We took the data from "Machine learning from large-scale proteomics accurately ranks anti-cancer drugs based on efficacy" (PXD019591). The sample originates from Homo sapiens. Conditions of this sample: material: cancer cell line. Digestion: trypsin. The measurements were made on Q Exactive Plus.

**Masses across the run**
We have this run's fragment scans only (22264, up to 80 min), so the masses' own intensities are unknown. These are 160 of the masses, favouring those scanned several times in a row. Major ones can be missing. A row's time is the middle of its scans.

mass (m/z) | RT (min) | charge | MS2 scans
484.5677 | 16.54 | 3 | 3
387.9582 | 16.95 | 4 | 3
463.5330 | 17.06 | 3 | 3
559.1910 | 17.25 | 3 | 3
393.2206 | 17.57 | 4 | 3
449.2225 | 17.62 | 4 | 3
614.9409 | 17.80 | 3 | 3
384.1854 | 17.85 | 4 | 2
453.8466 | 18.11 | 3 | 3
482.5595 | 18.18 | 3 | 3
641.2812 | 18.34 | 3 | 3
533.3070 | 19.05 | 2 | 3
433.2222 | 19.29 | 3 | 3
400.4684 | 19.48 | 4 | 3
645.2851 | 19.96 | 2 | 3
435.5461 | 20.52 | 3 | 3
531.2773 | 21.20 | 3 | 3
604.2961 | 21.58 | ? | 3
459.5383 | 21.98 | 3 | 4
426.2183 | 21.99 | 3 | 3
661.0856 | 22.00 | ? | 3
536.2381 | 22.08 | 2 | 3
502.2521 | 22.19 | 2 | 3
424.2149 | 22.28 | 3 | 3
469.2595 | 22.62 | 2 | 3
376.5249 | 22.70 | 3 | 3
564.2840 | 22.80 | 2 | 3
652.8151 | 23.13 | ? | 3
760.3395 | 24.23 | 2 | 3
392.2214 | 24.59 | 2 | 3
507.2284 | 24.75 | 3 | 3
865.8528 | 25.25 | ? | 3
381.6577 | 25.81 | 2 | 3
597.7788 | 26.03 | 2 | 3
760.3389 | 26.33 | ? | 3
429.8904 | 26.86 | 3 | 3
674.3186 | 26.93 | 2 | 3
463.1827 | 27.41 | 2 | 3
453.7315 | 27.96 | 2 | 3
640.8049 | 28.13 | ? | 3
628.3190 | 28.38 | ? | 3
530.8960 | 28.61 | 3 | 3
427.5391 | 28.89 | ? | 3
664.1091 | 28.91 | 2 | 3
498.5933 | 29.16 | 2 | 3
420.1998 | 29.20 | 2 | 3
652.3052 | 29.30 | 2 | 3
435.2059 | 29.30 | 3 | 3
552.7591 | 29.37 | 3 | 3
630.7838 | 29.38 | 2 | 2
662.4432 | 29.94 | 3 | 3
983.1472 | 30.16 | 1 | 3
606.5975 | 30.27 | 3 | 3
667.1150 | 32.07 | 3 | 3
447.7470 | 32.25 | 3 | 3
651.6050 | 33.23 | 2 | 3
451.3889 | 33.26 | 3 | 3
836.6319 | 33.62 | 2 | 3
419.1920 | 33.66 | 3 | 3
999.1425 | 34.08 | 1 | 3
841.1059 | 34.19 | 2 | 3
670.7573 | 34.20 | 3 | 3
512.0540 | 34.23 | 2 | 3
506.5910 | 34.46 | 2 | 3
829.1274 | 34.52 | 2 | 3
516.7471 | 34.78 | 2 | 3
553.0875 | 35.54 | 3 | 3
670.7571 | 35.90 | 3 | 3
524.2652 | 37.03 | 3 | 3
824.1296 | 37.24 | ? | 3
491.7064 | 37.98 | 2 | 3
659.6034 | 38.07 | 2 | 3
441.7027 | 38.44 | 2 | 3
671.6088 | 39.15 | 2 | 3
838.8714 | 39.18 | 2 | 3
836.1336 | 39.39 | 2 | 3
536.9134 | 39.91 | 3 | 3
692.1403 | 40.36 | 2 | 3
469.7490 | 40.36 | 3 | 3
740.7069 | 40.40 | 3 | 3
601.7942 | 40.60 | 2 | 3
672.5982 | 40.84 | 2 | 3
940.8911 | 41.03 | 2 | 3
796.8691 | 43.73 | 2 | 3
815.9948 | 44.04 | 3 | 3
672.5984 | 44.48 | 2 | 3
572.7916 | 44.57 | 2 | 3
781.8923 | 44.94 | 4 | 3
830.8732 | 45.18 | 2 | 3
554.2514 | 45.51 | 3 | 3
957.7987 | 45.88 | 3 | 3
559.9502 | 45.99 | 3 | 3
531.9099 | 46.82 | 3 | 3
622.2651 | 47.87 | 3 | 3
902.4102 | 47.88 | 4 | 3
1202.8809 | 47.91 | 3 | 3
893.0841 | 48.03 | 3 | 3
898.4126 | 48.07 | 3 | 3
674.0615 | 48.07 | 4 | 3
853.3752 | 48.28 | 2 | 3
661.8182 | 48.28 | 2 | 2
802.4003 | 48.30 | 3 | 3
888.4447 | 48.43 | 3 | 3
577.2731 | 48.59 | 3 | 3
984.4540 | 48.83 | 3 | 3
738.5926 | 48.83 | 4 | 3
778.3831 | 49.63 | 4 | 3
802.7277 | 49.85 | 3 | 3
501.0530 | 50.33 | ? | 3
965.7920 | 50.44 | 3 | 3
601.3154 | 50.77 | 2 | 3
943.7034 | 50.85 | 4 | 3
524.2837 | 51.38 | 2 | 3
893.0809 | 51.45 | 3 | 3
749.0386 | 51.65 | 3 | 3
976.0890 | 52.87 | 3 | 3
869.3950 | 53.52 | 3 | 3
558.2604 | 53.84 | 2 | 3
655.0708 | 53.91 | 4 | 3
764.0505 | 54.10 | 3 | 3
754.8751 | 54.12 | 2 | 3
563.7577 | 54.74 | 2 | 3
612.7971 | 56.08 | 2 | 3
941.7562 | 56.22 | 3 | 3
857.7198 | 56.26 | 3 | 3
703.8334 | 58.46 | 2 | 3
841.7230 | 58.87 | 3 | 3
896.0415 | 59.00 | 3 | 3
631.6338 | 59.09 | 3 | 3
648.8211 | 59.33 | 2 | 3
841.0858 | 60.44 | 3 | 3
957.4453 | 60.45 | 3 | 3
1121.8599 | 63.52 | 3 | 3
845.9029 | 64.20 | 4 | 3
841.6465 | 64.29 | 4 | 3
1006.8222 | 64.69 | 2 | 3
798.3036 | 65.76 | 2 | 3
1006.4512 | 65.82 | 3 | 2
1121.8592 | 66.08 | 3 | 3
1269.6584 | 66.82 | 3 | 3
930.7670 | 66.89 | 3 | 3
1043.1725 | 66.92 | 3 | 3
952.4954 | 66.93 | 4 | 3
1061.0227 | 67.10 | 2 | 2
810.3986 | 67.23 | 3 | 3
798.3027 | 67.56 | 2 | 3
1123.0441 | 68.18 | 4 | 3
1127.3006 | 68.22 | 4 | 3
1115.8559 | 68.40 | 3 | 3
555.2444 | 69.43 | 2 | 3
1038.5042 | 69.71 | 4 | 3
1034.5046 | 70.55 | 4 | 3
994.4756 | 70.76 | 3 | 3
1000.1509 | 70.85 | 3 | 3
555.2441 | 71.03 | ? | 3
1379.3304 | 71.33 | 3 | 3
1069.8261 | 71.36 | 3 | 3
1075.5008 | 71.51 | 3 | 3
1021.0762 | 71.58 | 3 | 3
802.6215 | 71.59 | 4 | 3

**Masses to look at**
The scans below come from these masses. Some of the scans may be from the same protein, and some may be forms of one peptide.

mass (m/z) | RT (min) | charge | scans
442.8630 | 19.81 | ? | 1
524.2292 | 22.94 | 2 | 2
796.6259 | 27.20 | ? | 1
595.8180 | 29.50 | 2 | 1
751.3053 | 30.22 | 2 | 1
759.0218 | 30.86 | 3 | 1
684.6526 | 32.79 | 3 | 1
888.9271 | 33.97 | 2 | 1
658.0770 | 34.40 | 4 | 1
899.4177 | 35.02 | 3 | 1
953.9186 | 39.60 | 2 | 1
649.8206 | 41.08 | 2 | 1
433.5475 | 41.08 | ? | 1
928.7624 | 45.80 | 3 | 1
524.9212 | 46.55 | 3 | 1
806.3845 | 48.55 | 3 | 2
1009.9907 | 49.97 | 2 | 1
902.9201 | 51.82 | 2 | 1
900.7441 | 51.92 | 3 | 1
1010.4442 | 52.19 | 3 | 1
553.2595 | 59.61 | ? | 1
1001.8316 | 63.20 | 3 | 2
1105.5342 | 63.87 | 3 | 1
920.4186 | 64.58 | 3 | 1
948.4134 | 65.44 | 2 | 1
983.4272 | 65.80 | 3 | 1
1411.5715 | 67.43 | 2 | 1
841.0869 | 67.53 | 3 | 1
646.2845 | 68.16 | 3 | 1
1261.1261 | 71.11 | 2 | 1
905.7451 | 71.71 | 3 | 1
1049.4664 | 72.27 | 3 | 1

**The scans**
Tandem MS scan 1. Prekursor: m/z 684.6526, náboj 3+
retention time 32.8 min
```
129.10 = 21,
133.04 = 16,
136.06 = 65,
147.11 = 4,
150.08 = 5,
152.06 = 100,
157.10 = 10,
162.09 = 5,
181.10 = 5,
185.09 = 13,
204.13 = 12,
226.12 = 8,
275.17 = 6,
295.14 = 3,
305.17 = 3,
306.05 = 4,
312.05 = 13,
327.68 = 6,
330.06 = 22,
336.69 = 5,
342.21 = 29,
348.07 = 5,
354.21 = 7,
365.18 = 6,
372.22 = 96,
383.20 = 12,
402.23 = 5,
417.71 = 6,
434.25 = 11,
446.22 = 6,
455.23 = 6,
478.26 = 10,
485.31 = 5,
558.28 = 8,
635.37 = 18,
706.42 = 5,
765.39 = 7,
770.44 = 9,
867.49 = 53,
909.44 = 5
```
Peaks accounted for: y1 +K = 147.11, y2 +G = 204.13, y3 +A = 275.17, y4 +P = 372.22, y5 +I = 485.31, y7^2+ +PT = 342.21, y8 +S = 770.44, y9 +P = 867.49, y9^2+ = 434.25, b4 = 402.23, y1-H2O = 129.10, y4-H2O = 354.21, int(PAG) = 226.12, Imm-C(cam) = 133.04
Proposed peptide: KVSSSS(+79.97)PQSGC(+57.02)PSPTIPAGK
Reliability: 60%
Next best: KVSSS(+79.97)SPQSGC(+57.02)PSPTIPAGK - 20%; KVSSSSPQS(+79.97)GC(+57.02)PSPTIPAGK - 15%

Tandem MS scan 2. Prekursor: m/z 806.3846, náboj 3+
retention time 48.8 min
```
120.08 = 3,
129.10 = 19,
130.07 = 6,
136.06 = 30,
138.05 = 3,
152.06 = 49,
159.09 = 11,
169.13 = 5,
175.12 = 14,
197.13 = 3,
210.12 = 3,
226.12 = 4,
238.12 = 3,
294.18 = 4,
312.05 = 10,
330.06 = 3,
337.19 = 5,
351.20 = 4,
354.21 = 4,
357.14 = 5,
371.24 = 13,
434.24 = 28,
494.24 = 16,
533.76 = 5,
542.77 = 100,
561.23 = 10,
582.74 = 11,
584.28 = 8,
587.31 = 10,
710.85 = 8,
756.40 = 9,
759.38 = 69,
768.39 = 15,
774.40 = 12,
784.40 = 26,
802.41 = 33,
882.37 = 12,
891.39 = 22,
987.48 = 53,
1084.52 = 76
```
Peaks accounted for: y1 +R = 175.12, y3 +PV = 371.24, y5 +SE = 587.31, y9 = 987.48, y9^2+ = 494.24, y10 +P = 1084.52, y10^2+ = 542.77, b7 = 802.41, y3-NH3 = 354.21, y10-H2O^2+ = 533.76, y11-H3PO4^2+ = 584.28, y14-H3PO4^2+ = 710.85, y15-H3PO4^2+ = 759.38, b7-H2O = 784.40, int(PV-CO) = 169.13, int(PV) = 197.13, int(PPV) = 294.18, int(PPVG) = 351.20, Imm-W = 159.09
Proposed peptide: KISSEAWPPVGT(+79.97)PPSSESEPVR
Reliability: 80%
Next best: KISS(+79.97)EAWPPVGTPPSSESEPVR - 5%; KIS(+79.97)SEAWPPVGTPPSSESEPVR - 5%

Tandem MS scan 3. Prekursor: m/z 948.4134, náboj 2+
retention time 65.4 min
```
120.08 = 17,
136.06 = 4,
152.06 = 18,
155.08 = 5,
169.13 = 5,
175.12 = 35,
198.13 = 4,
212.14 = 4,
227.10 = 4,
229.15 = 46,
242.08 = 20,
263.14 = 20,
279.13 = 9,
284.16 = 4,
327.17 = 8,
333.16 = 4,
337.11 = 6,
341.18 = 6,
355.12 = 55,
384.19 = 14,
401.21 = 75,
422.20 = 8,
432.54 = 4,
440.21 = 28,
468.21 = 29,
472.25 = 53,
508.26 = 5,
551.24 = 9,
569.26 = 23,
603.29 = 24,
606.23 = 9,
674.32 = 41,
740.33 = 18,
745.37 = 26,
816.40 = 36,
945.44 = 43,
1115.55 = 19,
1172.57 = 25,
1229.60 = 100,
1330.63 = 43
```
Peaks accounted for: y1 +R = 175.12, y3 +PE = 401.21, y4 +A = 472.25, y5 +M = 603.29, y6 +A = 674.32, y7 +A = 745.37, y8 +A = 816.40, y9 +E = 945.44, y11 +GL = 1115.55, y12 +G = 1172.57, y13 +G = 1229.60, y14 +T = 1330.63, y3-NH3 = 384.19, b4-H3PO4 = 355.12, b5-H3PO4 = 468.21, b6-H3PO4 = 569.26, b9-H3PO4 = 740.33, int(PE) = 227.10
Proposed peptide: (+42.01)-ADGS(+79.97)LTGGGLEAAAMAPER
Reliability: 99%

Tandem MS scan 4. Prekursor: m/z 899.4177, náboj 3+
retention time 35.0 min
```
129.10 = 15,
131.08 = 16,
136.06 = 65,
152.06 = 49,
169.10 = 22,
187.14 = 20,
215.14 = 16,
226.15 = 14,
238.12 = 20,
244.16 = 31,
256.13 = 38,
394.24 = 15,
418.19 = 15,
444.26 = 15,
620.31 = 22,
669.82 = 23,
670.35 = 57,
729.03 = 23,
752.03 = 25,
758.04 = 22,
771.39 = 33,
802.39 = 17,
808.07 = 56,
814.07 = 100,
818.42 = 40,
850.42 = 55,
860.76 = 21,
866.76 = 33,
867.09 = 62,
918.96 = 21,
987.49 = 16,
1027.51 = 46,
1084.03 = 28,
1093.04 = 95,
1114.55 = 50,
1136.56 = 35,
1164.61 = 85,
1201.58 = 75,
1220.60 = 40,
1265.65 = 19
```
Peaks accounted for: b3 +SAP = 256.13, b19^2+ = 850.42, y4-H3PO4 = 444.26, y6-H3PO4 = 670.35, y7-H3PO4 = 771.39, y10-H3PO4 = 1027.51, y11-H3PO4 = 1114.55, y12-H3PO4 = 1201.58, y13-H3PO4^2+ = 669.82, y19-H3PO4^2+ = 918.96, y20-H3PO4^2+ = 987.49, y22-H3PO4^2+ = 1093.04, y23-H3PO4^2+ = 1136.56, y25-H3PO4^2+ = 1220.60, b3-H2O = 238.12, a2 = 131.08, precursor-H3PO4^3+ = 866.76, int(AP) = 169.10, precursor-H3PO4^3+ 13C = 867.09
Proposed peptide: SAPASPNHAGVLSAHSSGAQTPESLS(+79.97)R
Reliability: 55%
Next best: SAPASPNHAGVLSAHSSGAQTPES(+79.97)LSR - 45%

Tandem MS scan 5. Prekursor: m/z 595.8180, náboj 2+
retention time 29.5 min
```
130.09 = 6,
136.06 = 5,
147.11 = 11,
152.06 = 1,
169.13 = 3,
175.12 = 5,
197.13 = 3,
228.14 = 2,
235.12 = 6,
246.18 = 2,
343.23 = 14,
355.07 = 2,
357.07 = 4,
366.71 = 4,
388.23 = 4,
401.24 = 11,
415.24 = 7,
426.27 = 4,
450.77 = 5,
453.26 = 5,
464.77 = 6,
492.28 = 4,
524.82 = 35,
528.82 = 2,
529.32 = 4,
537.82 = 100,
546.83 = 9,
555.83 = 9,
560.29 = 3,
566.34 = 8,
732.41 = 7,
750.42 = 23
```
Peaks accounted for: y1 +K = 147.11, y2 +V = 246.18, y3 +P = 343.23, b2 +RA = 228.14, b4 +PQ = 453.26, b5 +I = 566.34, y1-NH3 = 130.09, y4-H3PO4 = 426.27, b7-H3PO4 = 750.42, precursor-H3PO4^2+ = 546.83
Proposed peptide: RAPQITT(+79.97)PVK
Reliability: 90%
Next best: RAPQIT(+79.97)TPVK - 5%

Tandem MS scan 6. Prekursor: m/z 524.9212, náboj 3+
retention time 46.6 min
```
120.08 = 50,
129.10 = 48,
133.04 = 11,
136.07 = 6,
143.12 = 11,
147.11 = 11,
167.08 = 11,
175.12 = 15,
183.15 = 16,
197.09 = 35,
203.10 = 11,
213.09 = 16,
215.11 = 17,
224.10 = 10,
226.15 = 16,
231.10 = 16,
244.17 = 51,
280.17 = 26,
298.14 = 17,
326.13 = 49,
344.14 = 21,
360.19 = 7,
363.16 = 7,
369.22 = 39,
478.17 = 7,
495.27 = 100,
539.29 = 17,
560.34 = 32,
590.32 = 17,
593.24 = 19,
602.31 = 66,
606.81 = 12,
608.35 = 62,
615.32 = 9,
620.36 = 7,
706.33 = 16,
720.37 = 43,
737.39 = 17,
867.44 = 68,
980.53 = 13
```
Peaks accounted for: y1 +K = 147.11, y2 +P = 244.17, y5 +STK = 560.34, y6 +C(+57.02) = 720.37, y7 +F = 867.44, y8 +I = 980.53, y9^2+ +P = 539.29, b6 = 593.24, b7 +I = 706.33, y1-H2O = 129.10, y2-H2O = 226.15, b5-H2O = 478.17, b7-H3PO4 = 608.35, Imm-F = 120.08, Imm-C(cam) = 133.04
Proposed peptide: GGLTS(+79.97)PIFC(+57.02)STKPK
Reliability: 70%
Next best: GGLT(+79.97)SPIFC(+57.02)STKPK - 30%

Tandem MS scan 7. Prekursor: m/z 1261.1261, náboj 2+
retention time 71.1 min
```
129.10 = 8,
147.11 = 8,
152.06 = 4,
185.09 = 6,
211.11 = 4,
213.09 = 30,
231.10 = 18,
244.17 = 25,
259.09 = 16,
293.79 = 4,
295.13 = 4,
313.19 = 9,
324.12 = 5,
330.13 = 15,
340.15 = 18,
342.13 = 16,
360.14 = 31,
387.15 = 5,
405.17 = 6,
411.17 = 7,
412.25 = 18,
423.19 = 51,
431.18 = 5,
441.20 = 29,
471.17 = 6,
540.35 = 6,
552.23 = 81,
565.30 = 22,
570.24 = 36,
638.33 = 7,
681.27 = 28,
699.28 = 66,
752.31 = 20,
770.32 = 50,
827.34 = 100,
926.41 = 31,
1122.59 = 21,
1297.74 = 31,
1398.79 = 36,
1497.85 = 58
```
Peaks accounted for: y1 +K = 147.11, y2 +P = 244.17, y3 +S(+79.97) = 411.17, y5 +KV = 638.33, y10 = 1122.59, b2 +(-17.03)-QV = 211.11, b3 +E = 340.15, b4 +T = 441.20, b5 +E = 570.24, b6 +E = 699.28, b7 +A = 770.32, b8 +G = 827.34, b9 +V = 926.41, y1-H2O = 129.10, y3-H3PO4 = 313.19, y4-H3PO4 = 412.25, y5-H3PO4 = 540.35, y13-H3PO4 = 1297.74, y14-H3PO4 = 1398.79, y15-H3PO4 = 1497.85, b4-H2O = 423.19, b5-H2O = 552.23, b6-H2O = 681.27, b7-H2O = 752.31, int(ET-H2O) = 213.09, int(ET) = 231.10, int(EE) = 259.09, int(EEA) = 330.13, int(ETE-H2O) = 342.13, int(ETE) = 360.14, int(EEAG) = 387.15, int(TEEA) = 431.18
Proposed peptide: (-17.03)-QVETEEAGVVTTATASVNLKVS(+79.97)PK
Reliability: 99%

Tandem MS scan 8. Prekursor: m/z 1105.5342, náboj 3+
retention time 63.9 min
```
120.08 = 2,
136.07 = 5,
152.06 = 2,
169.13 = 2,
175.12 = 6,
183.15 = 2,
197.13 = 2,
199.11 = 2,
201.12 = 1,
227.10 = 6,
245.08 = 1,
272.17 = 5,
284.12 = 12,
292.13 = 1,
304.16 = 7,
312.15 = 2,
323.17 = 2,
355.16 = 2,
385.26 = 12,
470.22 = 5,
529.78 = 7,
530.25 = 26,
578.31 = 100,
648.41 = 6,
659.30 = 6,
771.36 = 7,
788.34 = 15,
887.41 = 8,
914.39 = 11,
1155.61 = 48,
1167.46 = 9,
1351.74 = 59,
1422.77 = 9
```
Peaks accounted for: y1 +R = 175.12, y2 +P = 272.17, y3 +L = 385.26, y9^2+ = 529.78, y10 +P = 1155.61, y10^2+ = 578.31, y12 +PV = 1351.74, y13 +A = 1422.77, y5-H2O^2+ = 323.17, b2-H3PO4 = 197.13, b3-H3PO4 = 312.15, b13-H2O^2+ = 788.34, int(EP-CO) = 199.11, int(EP) = 227.10, int(ED) = 245.08, int(PEG) = 284.12, int(DPKE) = 470.22, Imm-Y = 136.07
Proposed peptide: LT(+79.97)DPKEDPIYDEPEGLAPVPPQGLYDLPR
Reliability: 45%
Next best: LTDPKEDPIY(+79.97)DEPEGLAPVPPQGLYDLPR - 45%

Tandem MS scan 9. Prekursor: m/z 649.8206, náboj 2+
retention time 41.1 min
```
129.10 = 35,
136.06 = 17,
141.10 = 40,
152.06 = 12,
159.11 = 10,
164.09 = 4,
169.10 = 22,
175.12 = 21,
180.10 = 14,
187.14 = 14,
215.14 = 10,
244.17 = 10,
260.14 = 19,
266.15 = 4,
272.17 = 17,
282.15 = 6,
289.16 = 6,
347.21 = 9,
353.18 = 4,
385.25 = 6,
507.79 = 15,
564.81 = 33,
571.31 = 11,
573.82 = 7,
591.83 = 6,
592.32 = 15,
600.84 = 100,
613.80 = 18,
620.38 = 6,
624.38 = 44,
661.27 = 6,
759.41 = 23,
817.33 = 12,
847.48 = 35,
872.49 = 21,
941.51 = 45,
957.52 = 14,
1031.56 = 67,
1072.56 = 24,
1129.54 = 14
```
Peaks accounted for: y1 +R = 175.12, y7 = 759.41, y8 +L = 872.49, b2 +KM = 260.14, y9-H3PO4 = 941.51, y10-H3PO4 = 1072.56, precursor-H3PO4^2+ = 600.84
Proposed peptide: KMS(+79.97)LGQLQSAR
Reliability: 98%

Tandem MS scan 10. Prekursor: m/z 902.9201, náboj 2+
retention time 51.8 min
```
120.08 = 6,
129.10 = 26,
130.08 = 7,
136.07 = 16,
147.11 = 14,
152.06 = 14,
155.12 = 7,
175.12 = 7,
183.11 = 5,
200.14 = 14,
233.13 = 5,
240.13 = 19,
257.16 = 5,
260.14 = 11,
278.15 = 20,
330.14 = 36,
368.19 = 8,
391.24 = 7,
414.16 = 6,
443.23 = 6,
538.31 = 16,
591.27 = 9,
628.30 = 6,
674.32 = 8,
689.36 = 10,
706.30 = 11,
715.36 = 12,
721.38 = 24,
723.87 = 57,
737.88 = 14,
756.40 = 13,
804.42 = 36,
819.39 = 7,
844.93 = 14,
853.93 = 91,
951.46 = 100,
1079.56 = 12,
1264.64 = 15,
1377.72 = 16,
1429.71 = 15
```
Peaks accounted for: y1 +K = 147.11, y2 +M = 278.15, y3 +L = 391.24, y4 +F = 538.31, y9 = 951.46, y10 +K = 1079.56, y12 +GQ = 1264.64, y13 +L = 1377.72, y13^2+ = 689.36, y1-H2O = 129.10, y1-NH3 = 130.08, y2-H2O = 260.14, y14-H3PO4^2+ = 723.87, b3-H3PO4 = 330.14, b4-H3PO4 = 443.23, b6-H3PO4 = 628.30, b7-H3PO4 = 756.40, b14-H3PO4 = 1429.71, b14-H3PO4^2+ = 715.36, a2 = 233.13, precursor-H3PO4^2+ = 853.93, int(QK) = 257.16, int(PGGSD) = 414.16, Imm-F = 120.08
Proposed peptide: YPS(+79.97)LGQKPGGSDFLMK
Reliability: 99%

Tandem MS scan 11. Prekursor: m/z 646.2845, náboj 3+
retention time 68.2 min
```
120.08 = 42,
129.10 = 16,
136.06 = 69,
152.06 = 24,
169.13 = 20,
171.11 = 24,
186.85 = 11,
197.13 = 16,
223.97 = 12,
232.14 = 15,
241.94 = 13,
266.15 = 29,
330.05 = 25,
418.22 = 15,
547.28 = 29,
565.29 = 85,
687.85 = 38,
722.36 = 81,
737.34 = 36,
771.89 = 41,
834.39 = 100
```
Peaks accounted for: y2 +GR = 232.14, y3 +W = 418.22, y4 +F = 565.29, y6 +GD = 737.34, y7 +P = 834.39, y12-H3PO4^2+ = 687.85, a2 = 171.11, int(PV-CO) = 169.13, int(PV) = 197.13, Imm-F = 120.08
Proposed peptide: TPVS(+79.97)PVKFS(+79.97)PGDFWGR
Reliability: 45%
Next best: T(+79.97)PVSPVKFS(+79.97)PGDFWGR - 40%; something else - 15%

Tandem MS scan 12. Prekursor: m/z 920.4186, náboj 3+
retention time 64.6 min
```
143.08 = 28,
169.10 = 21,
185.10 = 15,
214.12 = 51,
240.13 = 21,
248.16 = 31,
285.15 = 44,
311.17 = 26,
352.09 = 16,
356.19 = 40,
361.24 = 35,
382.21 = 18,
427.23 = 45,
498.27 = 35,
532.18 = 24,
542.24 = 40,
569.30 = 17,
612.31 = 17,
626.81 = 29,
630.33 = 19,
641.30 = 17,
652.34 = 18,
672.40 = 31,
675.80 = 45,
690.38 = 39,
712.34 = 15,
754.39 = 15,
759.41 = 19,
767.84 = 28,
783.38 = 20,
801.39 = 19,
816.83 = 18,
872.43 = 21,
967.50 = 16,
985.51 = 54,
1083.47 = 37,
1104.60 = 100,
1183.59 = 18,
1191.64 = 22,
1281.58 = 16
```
Peaks accounted for: y2 +TK = 248.16, y3 +L = 361.24, y6 +PTM = 690.38, y9 +PES(+79.97) = 1083.47, y9^2+ = 542.24, y11 +PT = 1281.58, y14^2+ +PSS(+79.97) = 816.83, b2 +AA = 143.08, b3 +A = 214.12, b4 +A = 285.15, b5 +A = 356.19, b6 +A = 427.23, b7 +A = 498.27, b8 +A = 569.30, b10 +TM = 801.39, b11 +A = 872.43, b12 +L = 985.51, y7-H3PO4 = 759.41, y11-H3PO4 = 1183.59, y12-H3PO4^2+ = 675.80, y14-H3PO4^2+ = 767.84, b9-H2O = 652.34, b10-H2O = 783.38, b12-H2O = 967.50, int(AP) = 169.10, int(AAP) = 240.13, int(PSS(+79.97)) = 352.09
Proposed peptide: AAAAAAAATMALAAPSS(+79.97)PTPES(+79.97)PTMLTK
Reliability: 85%
Next best: AAAAAAAATMALAAPS(+79.97)SPTPES(+79.97)PTMLTK - 10%

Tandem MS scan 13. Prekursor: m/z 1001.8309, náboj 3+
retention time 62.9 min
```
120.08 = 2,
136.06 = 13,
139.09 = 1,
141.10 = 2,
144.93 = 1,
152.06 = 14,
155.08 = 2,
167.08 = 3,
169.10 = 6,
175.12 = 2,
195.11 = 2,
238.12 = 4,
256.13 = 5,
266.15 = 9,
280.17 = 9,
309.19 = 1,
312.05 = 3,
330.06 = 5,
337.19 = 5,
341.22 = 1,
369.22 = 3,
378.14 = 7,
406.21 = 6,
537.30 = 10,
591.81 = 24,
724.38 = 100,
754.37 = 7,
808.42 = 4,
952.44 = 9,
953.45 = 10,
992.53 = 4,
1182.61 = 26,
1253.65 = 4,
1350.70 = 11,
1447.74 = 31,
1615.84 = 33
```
Peaks accounted for: y1 +R = 175.12, y10 = 1182.61, y10^2+ = 591.81, y11 +A = 1253.65, y12 +P = 1350.70, y13 +P = 1447.74, y13^2+ = 724.38, y15 +PA = 1615.84, y15^2+ = 808.42, y19^2+ = 992.53, b3 +S(+79.97)PL = 378.14, b2-H3PO4 = 167.08, b3-H3PO4 = 280.17, b4-H3PO4 = 337.19, b9-H3PO4 = 754.37, int(AP-CO) = 141.10, int(AP) = 169.10, int(PP) = 195.11, int(SAP-H2O) = 238.12, int(SAP) = 256.13, int(PAP) = 266.15, int(PSAL) = 369.22, int(PAPSAL) = 537.30, Imm-F = 120.08
Proposed peptide: S(+79.97)PLGSTASAPAPSALPAPPAPPVFHGMLER
Reliability: 90%

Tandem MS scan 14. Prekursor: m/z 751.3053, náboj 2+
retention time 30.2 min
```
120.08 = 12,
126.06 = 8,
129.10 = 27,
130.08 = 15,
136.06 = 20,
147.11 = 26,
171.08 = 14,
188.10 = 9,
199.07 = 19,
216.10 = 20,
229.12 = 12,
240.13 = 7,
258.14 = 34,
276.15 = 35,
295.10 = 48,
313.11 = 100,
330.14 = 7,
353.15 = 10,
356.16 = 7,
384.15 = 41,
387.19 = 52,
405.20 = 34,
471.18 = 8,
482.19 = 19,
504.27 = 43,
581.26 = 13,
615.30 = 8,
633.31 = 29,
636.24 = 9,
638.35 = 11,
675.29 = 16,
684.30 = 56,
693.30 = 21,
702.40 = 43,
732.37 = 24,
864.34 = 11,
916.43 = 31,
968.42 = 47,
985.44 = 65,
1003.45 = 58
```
Peaks accounted for: y1 +K = 147.11, y2 +E = 276.15, y3 +E = 405.20, y4 +V = 504.27, y5 +E = 633.31, y6 +V = 732.37, b2 +QS = 216.10, b3 +N = 330.14, y1-H2O = 129.10, y1-NH3 = 130.08, y2-H2O = 258.14, y3-H2O = 387.19, y5-H2O = 615.30, y8-H3PO4 = 916.43, y9-H3PO4 = 1003.45, b2-NH3 = 199.07, b3-NH3 = 313.11, b4-NH3 = 384.15, b5-NH3 = 471.18, a2 = 188.10, int(VE) = 229.12
Proposed peptide: QSNASS(+79.97)DVEVEEK
Reliability: 95%

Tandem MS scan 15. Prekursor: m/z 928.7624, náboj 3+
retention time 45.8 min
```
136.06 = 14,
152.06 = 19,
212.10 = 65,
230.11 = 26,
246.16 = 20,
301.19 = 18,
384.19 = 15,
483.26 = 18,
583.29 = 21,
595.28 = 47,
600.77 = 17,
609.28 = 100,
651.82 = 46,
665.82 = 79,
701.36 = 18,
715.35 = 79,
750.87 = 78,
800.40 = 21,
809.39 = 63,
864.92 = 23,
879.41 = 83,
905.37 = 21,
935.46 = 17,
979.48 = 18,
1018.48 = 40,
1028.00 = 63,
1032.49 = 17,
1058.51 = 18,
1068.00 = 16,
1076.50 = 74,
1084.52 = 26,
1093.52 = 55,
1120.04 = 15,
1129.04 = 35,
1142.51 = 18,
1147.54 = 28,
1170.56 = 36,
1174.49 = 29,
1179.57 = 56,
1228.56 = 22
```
Peaks accounted for: y2 +AR = 246.16, y5 +HAE = 583.29, y7 +PE = 809.39, y10 +PTS(+79.97) = 1174.49, y21^2+ = 1142.51, y23^2+ +TA = 1228.56, b3 +ASA = 230.11, y10-H3PO4 = 1076.50, y11-H3PO4 = 1147.54, y18-H3PO4^2+ = 935.46, y20-H3PO4^2+ = 1028.00, y20-H2O^2+ = 1068.00, y21-H3PO4^2+ = 1093.52, y22-H3PO4^2+ = 1129.04, y23-H3PO4^2+ = 1179.57, b3-H2O = 212.10, b6-H2O = 483.26
Proposed peptide: ASAVTAMGQLSSQGLHAPTS(+79.97)PEHAEAR
Reliability: 85%
Next best: ASAVTAMGQLSSQGLHAPT(+79.97)SPEHAEAR - 5%

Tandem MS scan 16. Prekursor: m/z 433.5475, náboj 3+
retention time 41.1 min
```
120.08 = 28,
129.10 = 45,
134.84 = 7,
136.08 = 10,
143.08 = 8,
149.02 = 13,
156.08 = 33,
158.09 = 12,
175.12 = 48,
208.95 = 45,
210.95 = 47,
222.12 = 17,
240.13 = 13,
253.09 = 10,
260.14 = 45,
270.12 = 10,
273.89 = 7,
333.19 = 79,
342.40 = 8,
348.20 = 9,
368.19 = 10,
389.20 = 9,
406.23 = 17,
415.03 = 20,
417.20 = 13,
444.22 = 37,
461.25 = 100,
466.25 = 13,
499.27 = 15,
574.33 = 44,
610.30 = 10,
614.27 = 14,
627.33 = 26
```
Peaks accounted for: y1 +R = 175.12, y3 +SA = 333.19, y4 +Q = 461.25, y5 +L = 574.33, b2 +KM = 260.14, y1-NH3 = 158.09, y4-NH3 = 444.22, y4-H2O^2+ = 222.12, b5-H3PO4 = 499.27, b6-H3PO4 = 627.33
Proposed peptide: KMS(+79.97)LGQLQSAR
Reliability: 99%

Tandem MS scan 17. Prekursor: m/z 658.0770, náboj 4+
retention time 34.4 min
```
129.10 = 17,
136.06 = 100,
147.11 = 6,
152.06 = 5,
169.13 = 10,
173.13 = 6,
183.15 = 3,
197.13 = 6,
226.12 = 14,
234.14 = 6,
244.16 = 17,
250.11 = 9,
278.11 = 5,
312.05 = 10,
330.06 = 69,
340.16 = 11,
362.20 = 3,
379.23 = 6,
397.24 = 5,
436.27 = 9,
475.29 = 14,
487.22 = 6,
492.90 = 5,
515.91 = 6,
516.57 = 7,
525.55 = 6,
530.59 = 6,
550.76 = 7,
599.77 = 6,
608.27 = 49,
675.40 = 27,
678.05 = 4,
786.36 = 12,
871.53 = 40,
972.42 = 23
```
Peaks accounted for: y1 +K = 147.11, y2 +S = 234.14, y3 +Q = 362.20, y4 +I = 475.29, y6 +TV = 675.40, y8 +PV = 871.53, y8^2+ = 436.27, y1-H2O = 129.10, a2 = 183.15, int(PQN) = 340.16, int(PVTV) = 397.24
Proposed peptide: IPQNPS(+79.97)PHTHQQQNAPVTVIQSK
Reliability: 80%
Next best: IPQNPSPHT(+79.97)HQQQNAPVTVIQSK - 10%

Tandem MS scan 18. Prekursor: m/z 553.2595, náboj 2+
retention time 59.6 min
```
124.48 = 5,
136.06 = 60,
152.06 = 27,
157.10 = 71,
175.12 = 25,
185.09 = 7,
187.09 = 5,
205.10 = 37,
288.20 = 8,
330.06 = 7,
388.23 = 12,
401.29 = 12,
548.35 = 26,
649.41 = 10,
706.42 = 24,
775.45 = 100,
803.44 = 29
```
Peaks accounted for: y1 +R = 175.12, y2 +L = 288.20, y3 +L = 401.29, y4 +F = 548.35, y5 +T = 649.41, y6 +G = 706.42, y7-H3PO4 = 775.45, y7-H3PO4^2+ = 388.23, a2 = 205.10
Proposed peptide: TMS(+79.97)GTFLLR
Reliability: 99%

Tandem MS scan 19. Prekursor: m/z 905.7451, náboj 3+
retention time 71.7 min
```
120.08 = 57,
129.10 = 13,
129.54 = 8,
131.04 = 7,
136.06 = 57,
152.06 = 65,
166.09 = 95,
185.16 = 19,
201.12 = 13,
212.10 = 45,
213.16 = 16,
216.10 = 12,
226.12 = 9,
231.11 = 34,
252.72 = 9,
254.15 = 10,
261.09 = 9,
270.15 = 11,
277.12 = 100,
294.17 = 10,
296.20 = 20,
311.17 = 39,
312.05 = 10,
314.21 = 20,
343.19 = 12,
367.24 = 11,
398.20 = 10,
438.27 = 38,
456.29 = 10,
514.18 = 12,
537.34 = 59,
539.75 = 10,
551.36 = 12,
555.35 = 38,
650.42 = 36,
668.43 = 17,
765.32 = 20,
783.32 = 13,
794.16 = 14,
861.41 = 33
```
Peaks accounted for: y1 +F = 166.09, b2 +IV = 213.16, b3 +T = 314.21, b6 +VAA = 555.35, b7 +I = 668.43, y2-H2O = 277.12, b3-H2O = 296.20, b6-H2O = 537.34, b7-H2O = 650.42, a2 = 185.16, int(VT) = 201.12, int(NP) = 212.10, int(SQ) = 216.10, int(ME) = 261.09, int(PAT) = 270.15, int(PNV) = 311.17, int(TVAA) = 343.19, Imm-F = 120.08
Proposed peptide: IVTVAAISQDSNPATPNVS(+79.97)TNMEEF
Reliability: 25%
Next best: IVTVAAISQDSNPAT(+79.97)PNVSTNMEEF - 20%; IVTVAAISQDSNPATPNVST(+79.97)NMEEF - 10%; something else - 45%

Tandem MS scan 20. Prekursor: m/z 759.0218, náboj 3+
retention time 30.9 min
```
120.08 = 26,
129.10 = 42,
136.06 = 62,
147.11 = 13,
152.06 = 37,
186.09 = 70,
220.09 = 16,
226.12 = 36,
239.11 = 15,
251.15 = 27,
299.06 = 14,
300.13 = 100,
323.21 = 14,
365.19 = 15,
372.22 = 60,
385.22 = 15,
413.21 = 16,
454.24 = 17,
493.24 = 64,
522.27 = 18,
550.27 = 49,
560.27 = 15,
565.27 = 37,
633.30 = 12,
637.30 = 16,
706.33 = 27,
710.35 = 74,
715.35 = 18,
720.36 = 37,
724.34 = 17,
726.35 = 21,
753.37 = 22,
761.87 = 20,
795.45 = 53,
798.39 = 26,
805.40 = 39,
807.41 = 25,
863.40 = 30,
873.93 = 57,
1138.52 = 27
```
Peaks accounted for: y1 +K = 147.11, y3 +PQ = 372.22, y9^2+ = 560.27, y15^2+ = 863.40, b2 +AN = 186.09, b3 +N = 300.13, b4 +I = 413.21, b5 +H = 550.27, b6 +S = 637.30, b7 +S = 724.34, y1-H2O = 129.10, b7-H2O = 706.33, b11-H2O = 1138.52, a4 = 385.22, a5 = 522.27, int(NIH) = 365.19, Imm-F = 120.08
Proposed peptide: ANNIHSSPSFTHLDKSS(+79.97)PQK
Reliability: 65%
Next best: ANNIHSSPSFTHLDKS(+79.97)SPQK - 20%; something else - 15%

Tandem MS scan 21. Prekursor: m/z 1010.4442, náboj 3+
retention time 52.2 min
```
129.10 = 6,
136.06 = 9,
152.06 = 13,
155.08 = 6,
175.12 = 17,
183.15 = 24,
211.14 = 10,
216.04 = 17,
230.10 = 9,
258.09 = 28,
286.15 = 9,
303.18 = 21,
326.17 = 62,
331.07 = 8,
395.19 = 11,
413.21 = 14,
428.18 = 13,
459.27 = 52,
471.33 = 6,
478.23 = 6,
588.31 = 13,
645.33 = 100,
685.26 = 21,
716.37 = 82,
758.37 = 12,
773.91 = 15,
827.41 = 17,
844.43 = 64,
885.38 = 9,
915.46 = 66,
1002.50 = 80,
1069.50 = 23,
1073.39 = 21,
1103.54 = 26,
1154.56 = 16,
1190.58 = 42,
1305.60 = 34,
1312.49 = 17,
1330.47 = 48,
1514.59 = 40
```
Peaks accounted for: y1 +R = 175.12, y2 +Q = 303.18, y4 +GV = 459.27, y5 +E = 588.31, y6 +G = 645.33, y7 +A = 716.37, y8 +Q = 844.43, y9 +A = 915.46, y10 +S = 1002.50, y11 +T = 1103.54, y12 +S = 1190.58, y13 +D = 1305.60, y15^2+ +PL = 758.37, b10 = 1069.50, b13 +Y(+79.97)SD = 1514.59, y2-NH3 = 286.15, y8-NH3 = 827.41, int(PL-CO) = 183.15, int(PL) = 211.14, int(PC(+57.02)-CO) = 230.10, int(PC(+57.02)) = 258.09, int(DPL) = 326.17, int(Y(+79.97)S) = 331.07, int(SDPL) = 413.21, int(PSQD) = 428.18, int(PC(+57.02)PSQD) = 685.26, Imm-Y(ph) = 216.04
Proposed peptide: IAPC(+57.02)PSQDSLY(+79.97)SDPLDSTSAQAGEGVQR
Reliability: 50%
Next best: IAPC(+57.02)PSQDSLYS(+79.97)DPLDSTSAQAGEGVQR - 35%; IAPC(+57.02)PS(+79.97)QDSLYSDPLDSTSAQAGEGVQR - 5%; IAPC(+57.02)PSQDS(+79.97)LYSDPLDSTSAQAGEGVQR - 5%

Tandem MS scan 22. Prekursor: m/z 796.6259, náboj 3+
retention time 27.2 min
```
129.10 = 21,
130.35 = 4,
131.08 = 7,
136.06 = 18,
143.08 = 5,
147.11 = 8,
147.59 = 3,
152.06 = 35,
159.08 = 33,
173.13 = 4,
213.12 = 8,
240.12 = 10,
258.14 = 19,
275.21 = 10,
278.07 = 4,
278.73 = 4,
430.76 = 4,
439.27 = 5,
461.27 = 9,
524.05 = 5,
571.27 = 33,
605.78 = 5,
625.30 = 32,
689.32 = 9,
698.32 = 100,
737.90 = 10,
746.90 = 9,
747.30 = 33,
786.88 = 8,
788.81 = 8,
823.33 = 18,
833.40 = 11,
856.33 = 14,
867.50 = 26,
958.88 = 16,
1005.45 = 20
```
Peaks accounted for: y1 +K = 147.11, y2 +K = 275.21, y4 +GE = 461.27, y7 +DQE = 833.40, y9 +GD = 1005.45, b2 +TG = 159.08, b3 +V = 258.14, y1-H2O = 129.10, y14-H3PO4^2+ = 788.81, a2 = 131.08
Proposed peptide: TGVTS(+79.97)TSDS(+79.97)EEEGDDQEGEKK
Reliability: 25%
Next best: TGVTSTS(+79.97)DS(+79.97)EEEGDDQEGEKK - 20%; TGVT(+79.97)STSDS(+79.97)EEEGDDQEGEKK - 10%; TGVTST(+79.97)SDS(+79.97)EEEGDDQEGEKK - 10%; something else - 35%

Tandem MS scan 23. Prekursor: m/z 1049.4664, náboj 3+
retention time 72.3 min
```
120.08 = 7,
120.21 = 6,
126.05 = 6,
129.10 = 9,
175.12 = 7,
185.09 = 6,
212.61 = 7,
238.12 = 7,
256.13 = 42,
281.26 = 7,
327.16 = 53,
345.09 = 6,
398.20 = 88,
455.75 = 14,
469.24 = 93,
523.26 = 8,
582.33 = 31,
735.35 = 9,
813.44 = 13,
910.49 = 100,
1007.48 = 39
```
Peaks accounted for: y1 +R = 175.12, y8 = 813.44, y9 +P = 910.49, y9^2+ = 455.75, b2 +(+42.01)-AA = 185.09, b3 +A = 256.13, b4 +A = 327.16, b5 +A = 398.20, b6 +A = 469.24, b7 +L = 582.33, y26-H3PO4^2+ = 1007.48, b3-H2O = 238.12
Proposed peptide: (+42.01)-AAAAAALSGAGT(+79.97)PPAGGGAGGGGAGGGGS(+79.97)PPGGWAVAR
Reliability: 75%
Next best: (+42.01)-AAAAAALS(+79.97)GAGTPPAGGGAGGGGAGGGGS(+79.97)PPGGWAVAR - 15%

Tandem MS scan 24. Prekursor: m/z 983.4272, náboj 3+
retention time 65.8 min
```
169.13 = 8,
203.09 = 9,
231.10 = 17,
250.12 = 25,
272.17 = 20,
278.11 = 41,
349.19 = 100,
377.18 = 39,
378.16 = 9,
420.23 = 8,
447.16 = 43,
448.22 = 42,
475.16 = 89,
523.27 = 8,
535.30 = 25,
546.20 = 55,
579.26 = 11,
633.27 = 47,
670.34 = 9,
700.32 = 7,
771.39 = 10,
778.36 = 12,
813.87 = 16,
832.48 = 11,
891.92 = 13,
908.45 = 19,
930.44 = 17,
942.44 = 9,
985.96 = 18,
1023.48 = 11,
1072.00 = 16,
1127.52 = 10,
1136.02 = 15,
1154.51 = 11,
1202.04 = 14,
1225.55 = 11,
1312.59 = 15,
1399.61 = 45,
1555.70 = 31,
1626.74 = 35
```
Peaks accounted for: y5 = 523.27, y6 +F = 670.34, y7 +T = 771.39, y8 +H = 908.45, y9 +D = 1023.48, y10 +M = 1154.51, y11 +A = 1225.55, y12 +S = 1312.59, y13 +S = 1399.61, y13^2+ = 700.32, y15 +GV = 1555.70, y15^2+ = 778.36, y16 +A = 1626.74, y16^2+ = 813.87, y18^2+ +GV = 891.92, y19^2+ +T = 942.44, y20^2+ +S = 985.96, y22^2+ +TA = 1072.00, y24^2+ +ME = 1202.04, b4 = 475.16, b5 +A = 546.20, y23-H2O^2+ = 1127.52, b3-H3PO4 = 278.11, b4-H3PO4 = 377.18, b5-H3PO4 = 448.22, b6-H3PO4 = 579.26, a4 = 447.16, int(ET) = 231.10
Proposed peptide: (-17.03)-QS(+79.97)PVAMETASTGVAGVSSAMDHTFSTTSK
Reliability: 99%

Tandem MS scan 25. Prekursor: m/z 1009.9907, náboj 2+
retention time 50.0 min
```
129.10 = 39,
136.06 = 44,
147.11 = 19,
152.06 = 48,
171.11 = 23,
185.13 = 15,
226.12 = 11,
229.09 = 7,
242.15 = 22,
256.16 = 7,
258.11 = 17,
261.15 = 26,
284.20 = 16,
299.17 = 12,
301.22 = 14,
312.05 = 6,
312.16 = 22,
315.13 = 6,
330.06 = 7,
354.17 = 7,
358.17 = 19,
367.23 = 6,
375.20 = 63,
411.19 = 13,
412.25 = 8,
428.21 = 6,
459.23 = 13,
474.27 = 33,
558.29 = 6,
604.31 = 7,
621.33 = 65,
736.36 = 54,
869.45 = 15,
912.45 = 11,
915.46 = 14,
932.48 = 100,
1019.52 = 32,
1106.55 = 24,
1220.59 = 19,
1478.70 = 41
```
Peaks accounted for: y1 +K = 147.11, y2 +N = 261.15, y3 +N = 375.20, y4 +V = 474.27, y5 +F = 621.33, y6 +D = 736.36, y8 +PV = 932.48, y9 +S = 1019.52, y10 +S = 1106.55, y11 +N = 1220.59, b2 +LG = 171.11, b3 +L = 284.20, b4 +Q = 412.25, y1-H2O = 129.10, y3-NH3 = 358.17, y5-NH3 = 604.31, y8-NH3 = 915.46, int(NN) = 229.09, int(LQ) = 242.15, int(QE) = 258.11, int(GLQ) = 299.17, int(PVD) = 312.16, int(QEG) = 315.13, int(GLQE) = 428.21, int(PVDF) = 459.23, int(PVDFV) = 558.29
Proposed peptide: LGLQEGSNNSSPVDFVNNK
Reliability: 99%

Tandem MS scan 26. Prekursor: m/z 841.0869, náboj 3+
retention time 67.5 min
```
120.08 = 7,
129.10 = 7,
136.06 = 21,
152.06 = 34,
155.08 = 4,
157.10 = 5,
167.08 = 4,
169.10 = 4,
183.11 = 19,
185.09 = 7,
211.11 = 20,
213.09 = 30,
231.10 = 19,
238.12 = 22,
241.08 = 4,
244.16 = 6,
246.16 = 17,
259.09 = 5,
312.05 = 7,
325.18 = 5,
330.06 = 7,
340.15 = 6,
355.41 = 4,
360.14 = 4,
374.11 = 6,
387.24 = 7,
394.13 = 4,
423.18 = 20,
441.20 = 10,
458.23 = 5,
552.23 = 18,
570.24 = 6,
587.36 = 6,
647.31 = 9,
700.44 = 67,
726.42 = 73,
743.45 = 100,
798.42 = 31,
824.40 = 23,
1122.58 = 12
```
The same neutral mass as scan 7, in a different charge state, but 4 min earlier. The peaks in common include that scan's b2, b3, b4, b5, y2 and y10.
Peaks accounted for: y2 +PK = 244.16, y10 = 1122.58, y15^2+ = 798.42, b2 +(-17.03)-QV = 211.11, b3 +E = 340.15, b4 +T = 441.20, b5 +E = 570.24, y1-H2O = 129.10, y3-H3PO4^2+ = 157.10, b4-H2O = 423.18, b5-H2O = 552.23, a2 = 183.11, int(ETE) = 360.14
Proposed peptide: (-17.03)-QVETEEAGVVTTATASVNLKVS(+79.97)PK
Reliability: 80%
Next best: (-17.03)-QVETEEAGVVTTATAS(+79.97)VNLKVSPK - 10%; something else - 10%

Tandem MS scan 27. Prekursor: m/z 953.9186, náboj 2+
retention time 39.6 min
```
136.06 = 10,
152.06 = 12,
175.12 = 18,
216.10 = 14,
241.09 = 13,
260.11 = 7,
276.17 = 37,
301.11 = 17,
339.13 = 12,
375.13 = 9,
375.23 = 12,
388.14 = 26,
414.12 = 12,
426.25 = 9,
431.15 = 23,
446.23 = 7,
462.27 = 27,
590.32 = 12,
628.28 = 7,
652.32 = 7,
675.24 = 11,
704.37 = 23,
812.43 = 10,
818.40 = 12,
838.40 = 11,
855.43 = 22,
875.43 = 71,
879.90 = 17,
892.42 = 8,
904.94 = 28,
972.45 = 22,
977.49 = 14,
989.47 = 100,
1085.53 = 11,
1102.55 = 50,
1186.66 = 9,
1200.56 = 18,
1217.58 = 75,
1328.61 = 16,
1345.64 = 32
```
Peaks accounted for: y1 +R = 175.12, y2 +T = 276.17, y3 +V = 375.23, y4 +S = 462.27, y5 +Q = 590.32, y6 +N = 704.37, y7 +N = 818.40, y8 +G = 875.43, y9 +N = 989.47, y10 +L = 1102.55, y11 +D = 1217.58, y12 +Q = 1345.64, b4 = 431.15, y9-NH3 = 972.45, y10-NH3 = 1085.53, y11-NH3 = 1200.56, y12-NH3 = 1328.61, y16-H2O^2+ = 879.90, b2-H2O = 241.09, b4-NH3 = 414.12, int(QS) = 216.10, int(MQ) = 260.11, int(QGD) = 301.11, int(DMQ) = 375.13
Proposed peptide: (+43.01)-SQGDMQDLNGNNQSVTR
Reliability: 70%
Next best: something else - 30%

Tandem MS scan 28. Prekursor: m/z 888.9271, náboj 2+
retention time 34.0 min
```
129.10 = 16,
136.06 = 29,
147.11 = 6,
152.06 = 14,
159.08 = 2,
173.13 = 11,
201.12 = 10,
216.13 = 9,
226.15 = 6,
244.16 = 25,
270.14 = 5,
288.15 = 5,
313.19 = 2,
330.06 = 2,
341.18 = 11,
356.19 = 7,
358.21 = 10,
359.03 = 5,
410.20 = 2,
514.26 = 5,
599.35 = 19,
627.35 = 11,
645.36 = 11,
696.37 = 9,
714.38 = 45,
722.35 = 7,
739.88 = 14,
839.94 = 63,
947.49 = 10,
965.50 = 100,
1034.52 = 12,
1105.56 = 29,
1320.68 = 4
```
Peaks accounted for: y1 +K = 147.11, y2 +P = 244.16, y3 +N = 358.21, y5 +LQ = 599.35, y6 +D = 714.38, y9 +PPG = 965.50, b2 +SI = 201.12, b3 +S = 288.15, b7 = 645.36, y1-H2O = 129.10, y2-H2O = 226.15, y6-H2O = 696.37, y9-H2O = 947.49, y10-H3PO4 = 1034.52, y11-H3PO4 = 1105.56, y13-H3PO4 = 1320.68, y15-H3PO4^2+ = 739.88, b3-H2O = 270.14, b4-H2O = 341.18, b7-H2O = 627.35, a2 = 173.13, precursor-H3PO4^2+ = 839.94, int(SA) = 159.08, int(SK) = 216.13, int(LQN) = 356.19
Proposed peptide: SISASKAS(+79.97)PPGDLQNPK
Reliability: 99%

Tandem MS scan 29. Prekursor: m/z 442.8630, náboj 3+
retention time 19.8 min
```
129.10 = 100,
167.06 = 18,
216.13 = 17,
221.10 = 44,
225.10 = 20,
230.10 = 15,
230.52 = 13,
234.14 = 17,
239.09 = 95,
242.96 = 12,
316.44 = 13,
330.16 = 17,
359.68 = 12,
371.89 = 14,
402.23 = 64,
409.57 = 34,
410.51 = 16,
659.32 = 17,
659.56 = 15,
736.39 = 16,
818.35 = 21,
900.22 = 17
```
Peaks accounted for: y2 +SK = 234.14, y4 +PA = 402.23, y6 +PC(+57.02) = 659.32, y6^2+ = 330.16, b2 +SK = 216.13, y1-H2O = 129.10
Proposed peptide: SKTPSS(+79.97)PC(+57.02)PASK
Reliability: 35%
Next best: SKT(+79.97)PSSPC(+57.02)PASK - 35%; SKTPS(+79.97)SPC(+57.02)PASK - 15%; S(+79.97)KTPSSPC(+57.02)PASK - 5%

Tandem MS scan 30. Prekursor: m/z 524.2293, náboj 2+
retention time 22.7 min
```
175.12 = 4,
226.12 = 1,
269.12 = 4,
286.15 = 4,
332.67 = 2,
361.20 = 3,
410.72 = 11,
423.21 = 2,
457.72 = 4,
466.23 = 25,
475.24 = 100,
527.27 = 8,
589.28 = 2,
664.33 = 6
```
Peaks accounted for: y1 +R = 175.12, y2 +W = 361.20, b2 +ER = 286.15, b3 +H = 423.21, y4-H3PO4 = 527.27, y5-H3PO4 = 664.33, y5-H3PO4^2+ = 332.67, y6-H3PO4^2+ = 410.72, b2-NH3 = 269.12, b5-H3PO4 = 589.28, precursor-H3PO4^2+ = 475.24
Proposed peptide: ERHPS(+79.97)WR
Reliability: 99%

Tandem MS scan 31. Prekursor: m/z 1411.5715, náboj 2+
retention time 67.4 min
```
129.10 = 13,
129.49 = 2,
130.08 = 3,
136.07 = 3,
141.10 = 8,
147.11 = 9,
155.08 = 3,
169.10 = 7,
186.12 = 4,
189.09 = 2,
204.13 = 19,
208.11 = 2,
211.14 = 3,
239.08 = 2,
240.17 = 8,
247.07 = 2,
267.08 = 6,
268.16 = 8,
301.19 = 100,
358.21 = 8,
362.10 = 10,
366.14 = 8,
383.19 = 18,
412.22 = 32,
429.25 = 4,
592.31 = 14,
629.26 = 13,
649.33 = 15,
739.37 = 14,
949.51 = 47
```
Peaks accounted for: y1 +K = 147.11, y2 +G = 204.13, y3 +P = 301.19, y4 +Q = 429.25, y5 +Y = 592.31, y6 +F = 739.37, y8 +PL = 949.51, b2 +S(+79.97)V = 267.08, b3 +V = 366.14, y1-H2O = 129.10, y1-NH3 = 130.08, y2-H2O = 186.12, y4-NH3 = 412.22, b2-H3PO4 = 169.10, b3-H3PO4 = 268.16, b4-H3PO4 = 383.19, b6-H3PO4 = 629.26, a2 = 239.08, int(PG) = 155.08, int(PL) = 211.14, int(DM) = 247.07, int(PLF) = 358.21, int(DMD) = 362.10, int(PLFYQ) = 649.33, Imm-Y = 136.07
Proposed peptide: S(+79.97)VVDMDLDDTDDGDDNAPLFYQPGK
Reliability: 90%

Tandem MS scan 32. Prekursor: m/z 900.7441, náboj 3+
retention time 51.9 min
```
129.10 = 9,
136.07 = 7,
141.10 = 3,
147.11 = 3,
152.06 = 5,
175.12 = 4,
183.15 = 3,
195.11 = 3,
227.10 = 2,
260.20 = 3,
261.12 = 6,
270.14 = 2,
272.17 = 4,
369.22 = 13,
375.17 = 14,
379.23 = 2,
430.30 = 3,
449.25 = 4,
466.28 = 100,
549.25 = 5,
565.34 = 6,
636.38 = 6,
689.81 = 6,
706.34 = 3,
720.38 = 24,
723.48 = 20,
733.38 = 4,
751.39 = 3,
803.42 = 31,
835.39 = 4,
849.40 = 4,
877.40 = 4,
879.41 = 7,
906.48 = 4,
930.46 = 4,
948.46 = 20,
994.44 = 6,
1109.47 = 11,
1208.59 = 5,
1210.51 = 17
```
Peaks accounted for: y1 +R = 175.12, y2 +P = 272.17, y3 +P = 369.22, y4 +P = 466.28, y5 +V = 565.34, y6 +A = 636.38, y7 +Y(+79.97) = 879.41, y8 +D = 994.44, y9 +D = 1109.47, y10 +T = 1210.51, y12^2+ +PA = 689.81, b6 = 706.34, b7 +E = 835.39, b8 +L = 948.46, b10 +PY = 1208.59, y4-NH3 = 449.25, b8-H2O = 930.46, int(PP) = 195.11, int(PY) = 261.12, int(PAT) = 270.14, int(PYN) = 375.17
Proposed peptide: VKEEGYELPYNPATDDY(+79.97)AVPPPR
Reliability: 99%

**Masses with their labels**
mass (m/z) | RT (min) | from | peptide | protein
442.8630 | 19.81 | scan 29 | SKTPSS(+79.97)PC(+57.02)PASK (site uncertain) | INCENP
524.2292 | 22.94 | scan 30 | ERHPS(+79.97)WR | EIF4B
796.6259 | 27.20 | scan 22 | TGVTS(+79.97)TSDS(+79.97)EEEGDDQEGEKK (only a guess) | PSIP1, if the peptide is right
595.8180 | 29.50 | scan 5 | RAPQITT(+79.97)PVK (site uncertain) | RTN1
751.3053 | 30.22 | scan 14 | QSNASS(+79.97)DVEVEEK | PSIP1
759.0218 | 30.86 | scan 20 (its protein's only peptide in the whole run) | ANNIHSSPSFTHLDKSS(+79.97)PQK (site uncertain) | MCPH1 (rests on one peptide)
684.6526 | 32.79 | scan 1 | KVSSSS(+79.97)PQSGC(+57.02)PSPTIPAGK (site uncertain) | ASXL2
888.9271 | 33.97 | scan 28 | SISASKAS(+79.97)PPGDLQNPK | DFFA
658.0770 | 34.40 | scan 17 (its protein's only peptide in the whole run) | IPQNPS(+79.97)PHTHQQQNAPVTVIQSK (site uncertain) | ARID2 (rests on one peptide)
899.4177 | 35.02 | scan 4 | SAPASPNHAGVLSAHSSGAQTPESLS(+79.97)R (site uncertain) | FOXK2
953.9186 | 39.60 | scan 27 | (+43.01)-SQGDMQDLNGNNQSVTR (uncertain) | STAT3, if the peptide is right
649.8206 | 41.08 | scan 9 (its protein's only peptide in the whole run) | KMS(+79.97)LGQLQSAR | LMCD1 (rests on one peptide)
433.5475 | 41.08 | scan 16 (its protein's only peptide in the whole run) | KMS(+79.97)LGQLQSAR | LMCD1 (rests on one peptide)
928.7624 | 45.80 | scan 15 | ASAVTAMGQLSSQGLHAPTS(+79.97)PEHAEAR (site uncertain) | BRAT1
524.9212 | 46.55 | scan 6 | GGLTS(+79.97)PIFC(+57.02)STKPK (site uncertain) | PRR12
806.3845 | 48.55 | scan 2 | KISSEAWPPVGT(+79.97)PPSSESEPVR (site uncertain) | HCLS1
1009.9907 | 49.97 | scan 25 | LGLQEGSNNSSPVDFVNNK | SPAG5
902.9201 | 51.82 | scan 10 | YPS(+79.97)LGQKPGGSDFLMK | ENSA
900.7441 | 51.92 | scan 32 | VKEEGYELPYNPATDDY(+79.97)AVPPPR | DOK1
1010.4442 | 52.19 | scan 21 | IAPC(+57.02)PSQDSLY(+79.97)SDPLDSTSAQAGEGVQR (site uncertain) | DOK1
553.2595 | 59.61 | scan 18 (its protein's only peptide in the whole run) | TMS(+79.97)GTFLLR | STAT2 (rests on one peptide)
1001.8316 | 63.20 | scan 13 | S(+79.97)PLGSTASAPAPSALPAPPAPPVFHGMLER | SETDB1
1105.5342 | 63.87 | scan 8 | LT(+79.97)DPKEDPIYDEPEGLAPVPPQGLYDLPR (site uncertain) | DOK1
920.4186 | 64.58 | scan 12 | AAAAAAAATMALAAPSS(+79.97)PTPES(+79.97)PTMLTK (site uncertain) | INCENP
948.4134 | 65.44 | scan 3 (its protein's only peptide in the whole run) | (+42.01)-ADGS(+79.97)LTGGGLEAAAMAPER | SHCBP1 (rests on one peptide)
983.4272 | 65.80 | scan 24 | (-17.03)-QS(+79.97)PVAMETASTGVAGVSSAMDHTFSTTSK | RTN1
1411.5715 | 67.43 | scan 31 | S(+79.97)VVDMDLDDTDDGDDNAPLFYQPGK | UBR5
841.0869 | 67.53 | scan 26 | (-17.03)-QVETEEAGVVTTATASVNLKVS(+79.97)PK (site uncertain) | PSIP1
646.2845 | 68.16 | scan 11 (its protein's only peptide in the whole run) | TPVS(+79.97)PVKFS(+79.97)PGDFWGR (site uncertain) | RPS6KB1 (rests on one peptide)
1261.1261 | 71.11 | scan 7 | (-17.03)-QVETEEAGVVTTATASVNLKVS(+79.97)PK | PSIP1
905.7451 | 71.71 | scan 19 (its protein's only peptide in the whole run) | IVTVAAISQDSNPATPNVS(+79.97)TNMEEF (only a guess) | SP4, if the peptide is right (rests on one peptide)
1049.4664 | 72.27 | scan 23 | (+42.01)-AAAAAALSGAGT(+79.97)PPAGGGAGGGGAGGGGS(+79.97)PPGGWAVAR (site uncertain) | FOXK2

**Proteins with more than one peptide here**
- Scans 4 and 23: 2 peptides of Forkhead box protein K2 (FOXK2, Q01167). These scans cover residues 2-39 and 369-395 of its 660 residues.
- Scans 5 and 24: 2 peptides of Reticulon-1 (RTN1, Q16799). These scans cover residues 70-98 and 273-282 of its 776 residues.
- Scans 7, 14 and 26: 2 peptides of PC4 and SFRS1-interacting protein (PSIP1, O75475). These scans cover residues 101-113 and 156-179 of its 530 residues. Scan 22 may belong here too.
- Scans 8, 21 and 32: 3 peptides of Docking protein 1 (DOK1, Q99704). These scans cover residues 305-332, 353-381 and 393-415 of its 481 residues.
- Scans 12 and 29: 2 peptides of Inner centromere protein (INCENP, Q9NQS7). These scans cover residues 127-154 and 476-487 of its 918 residues.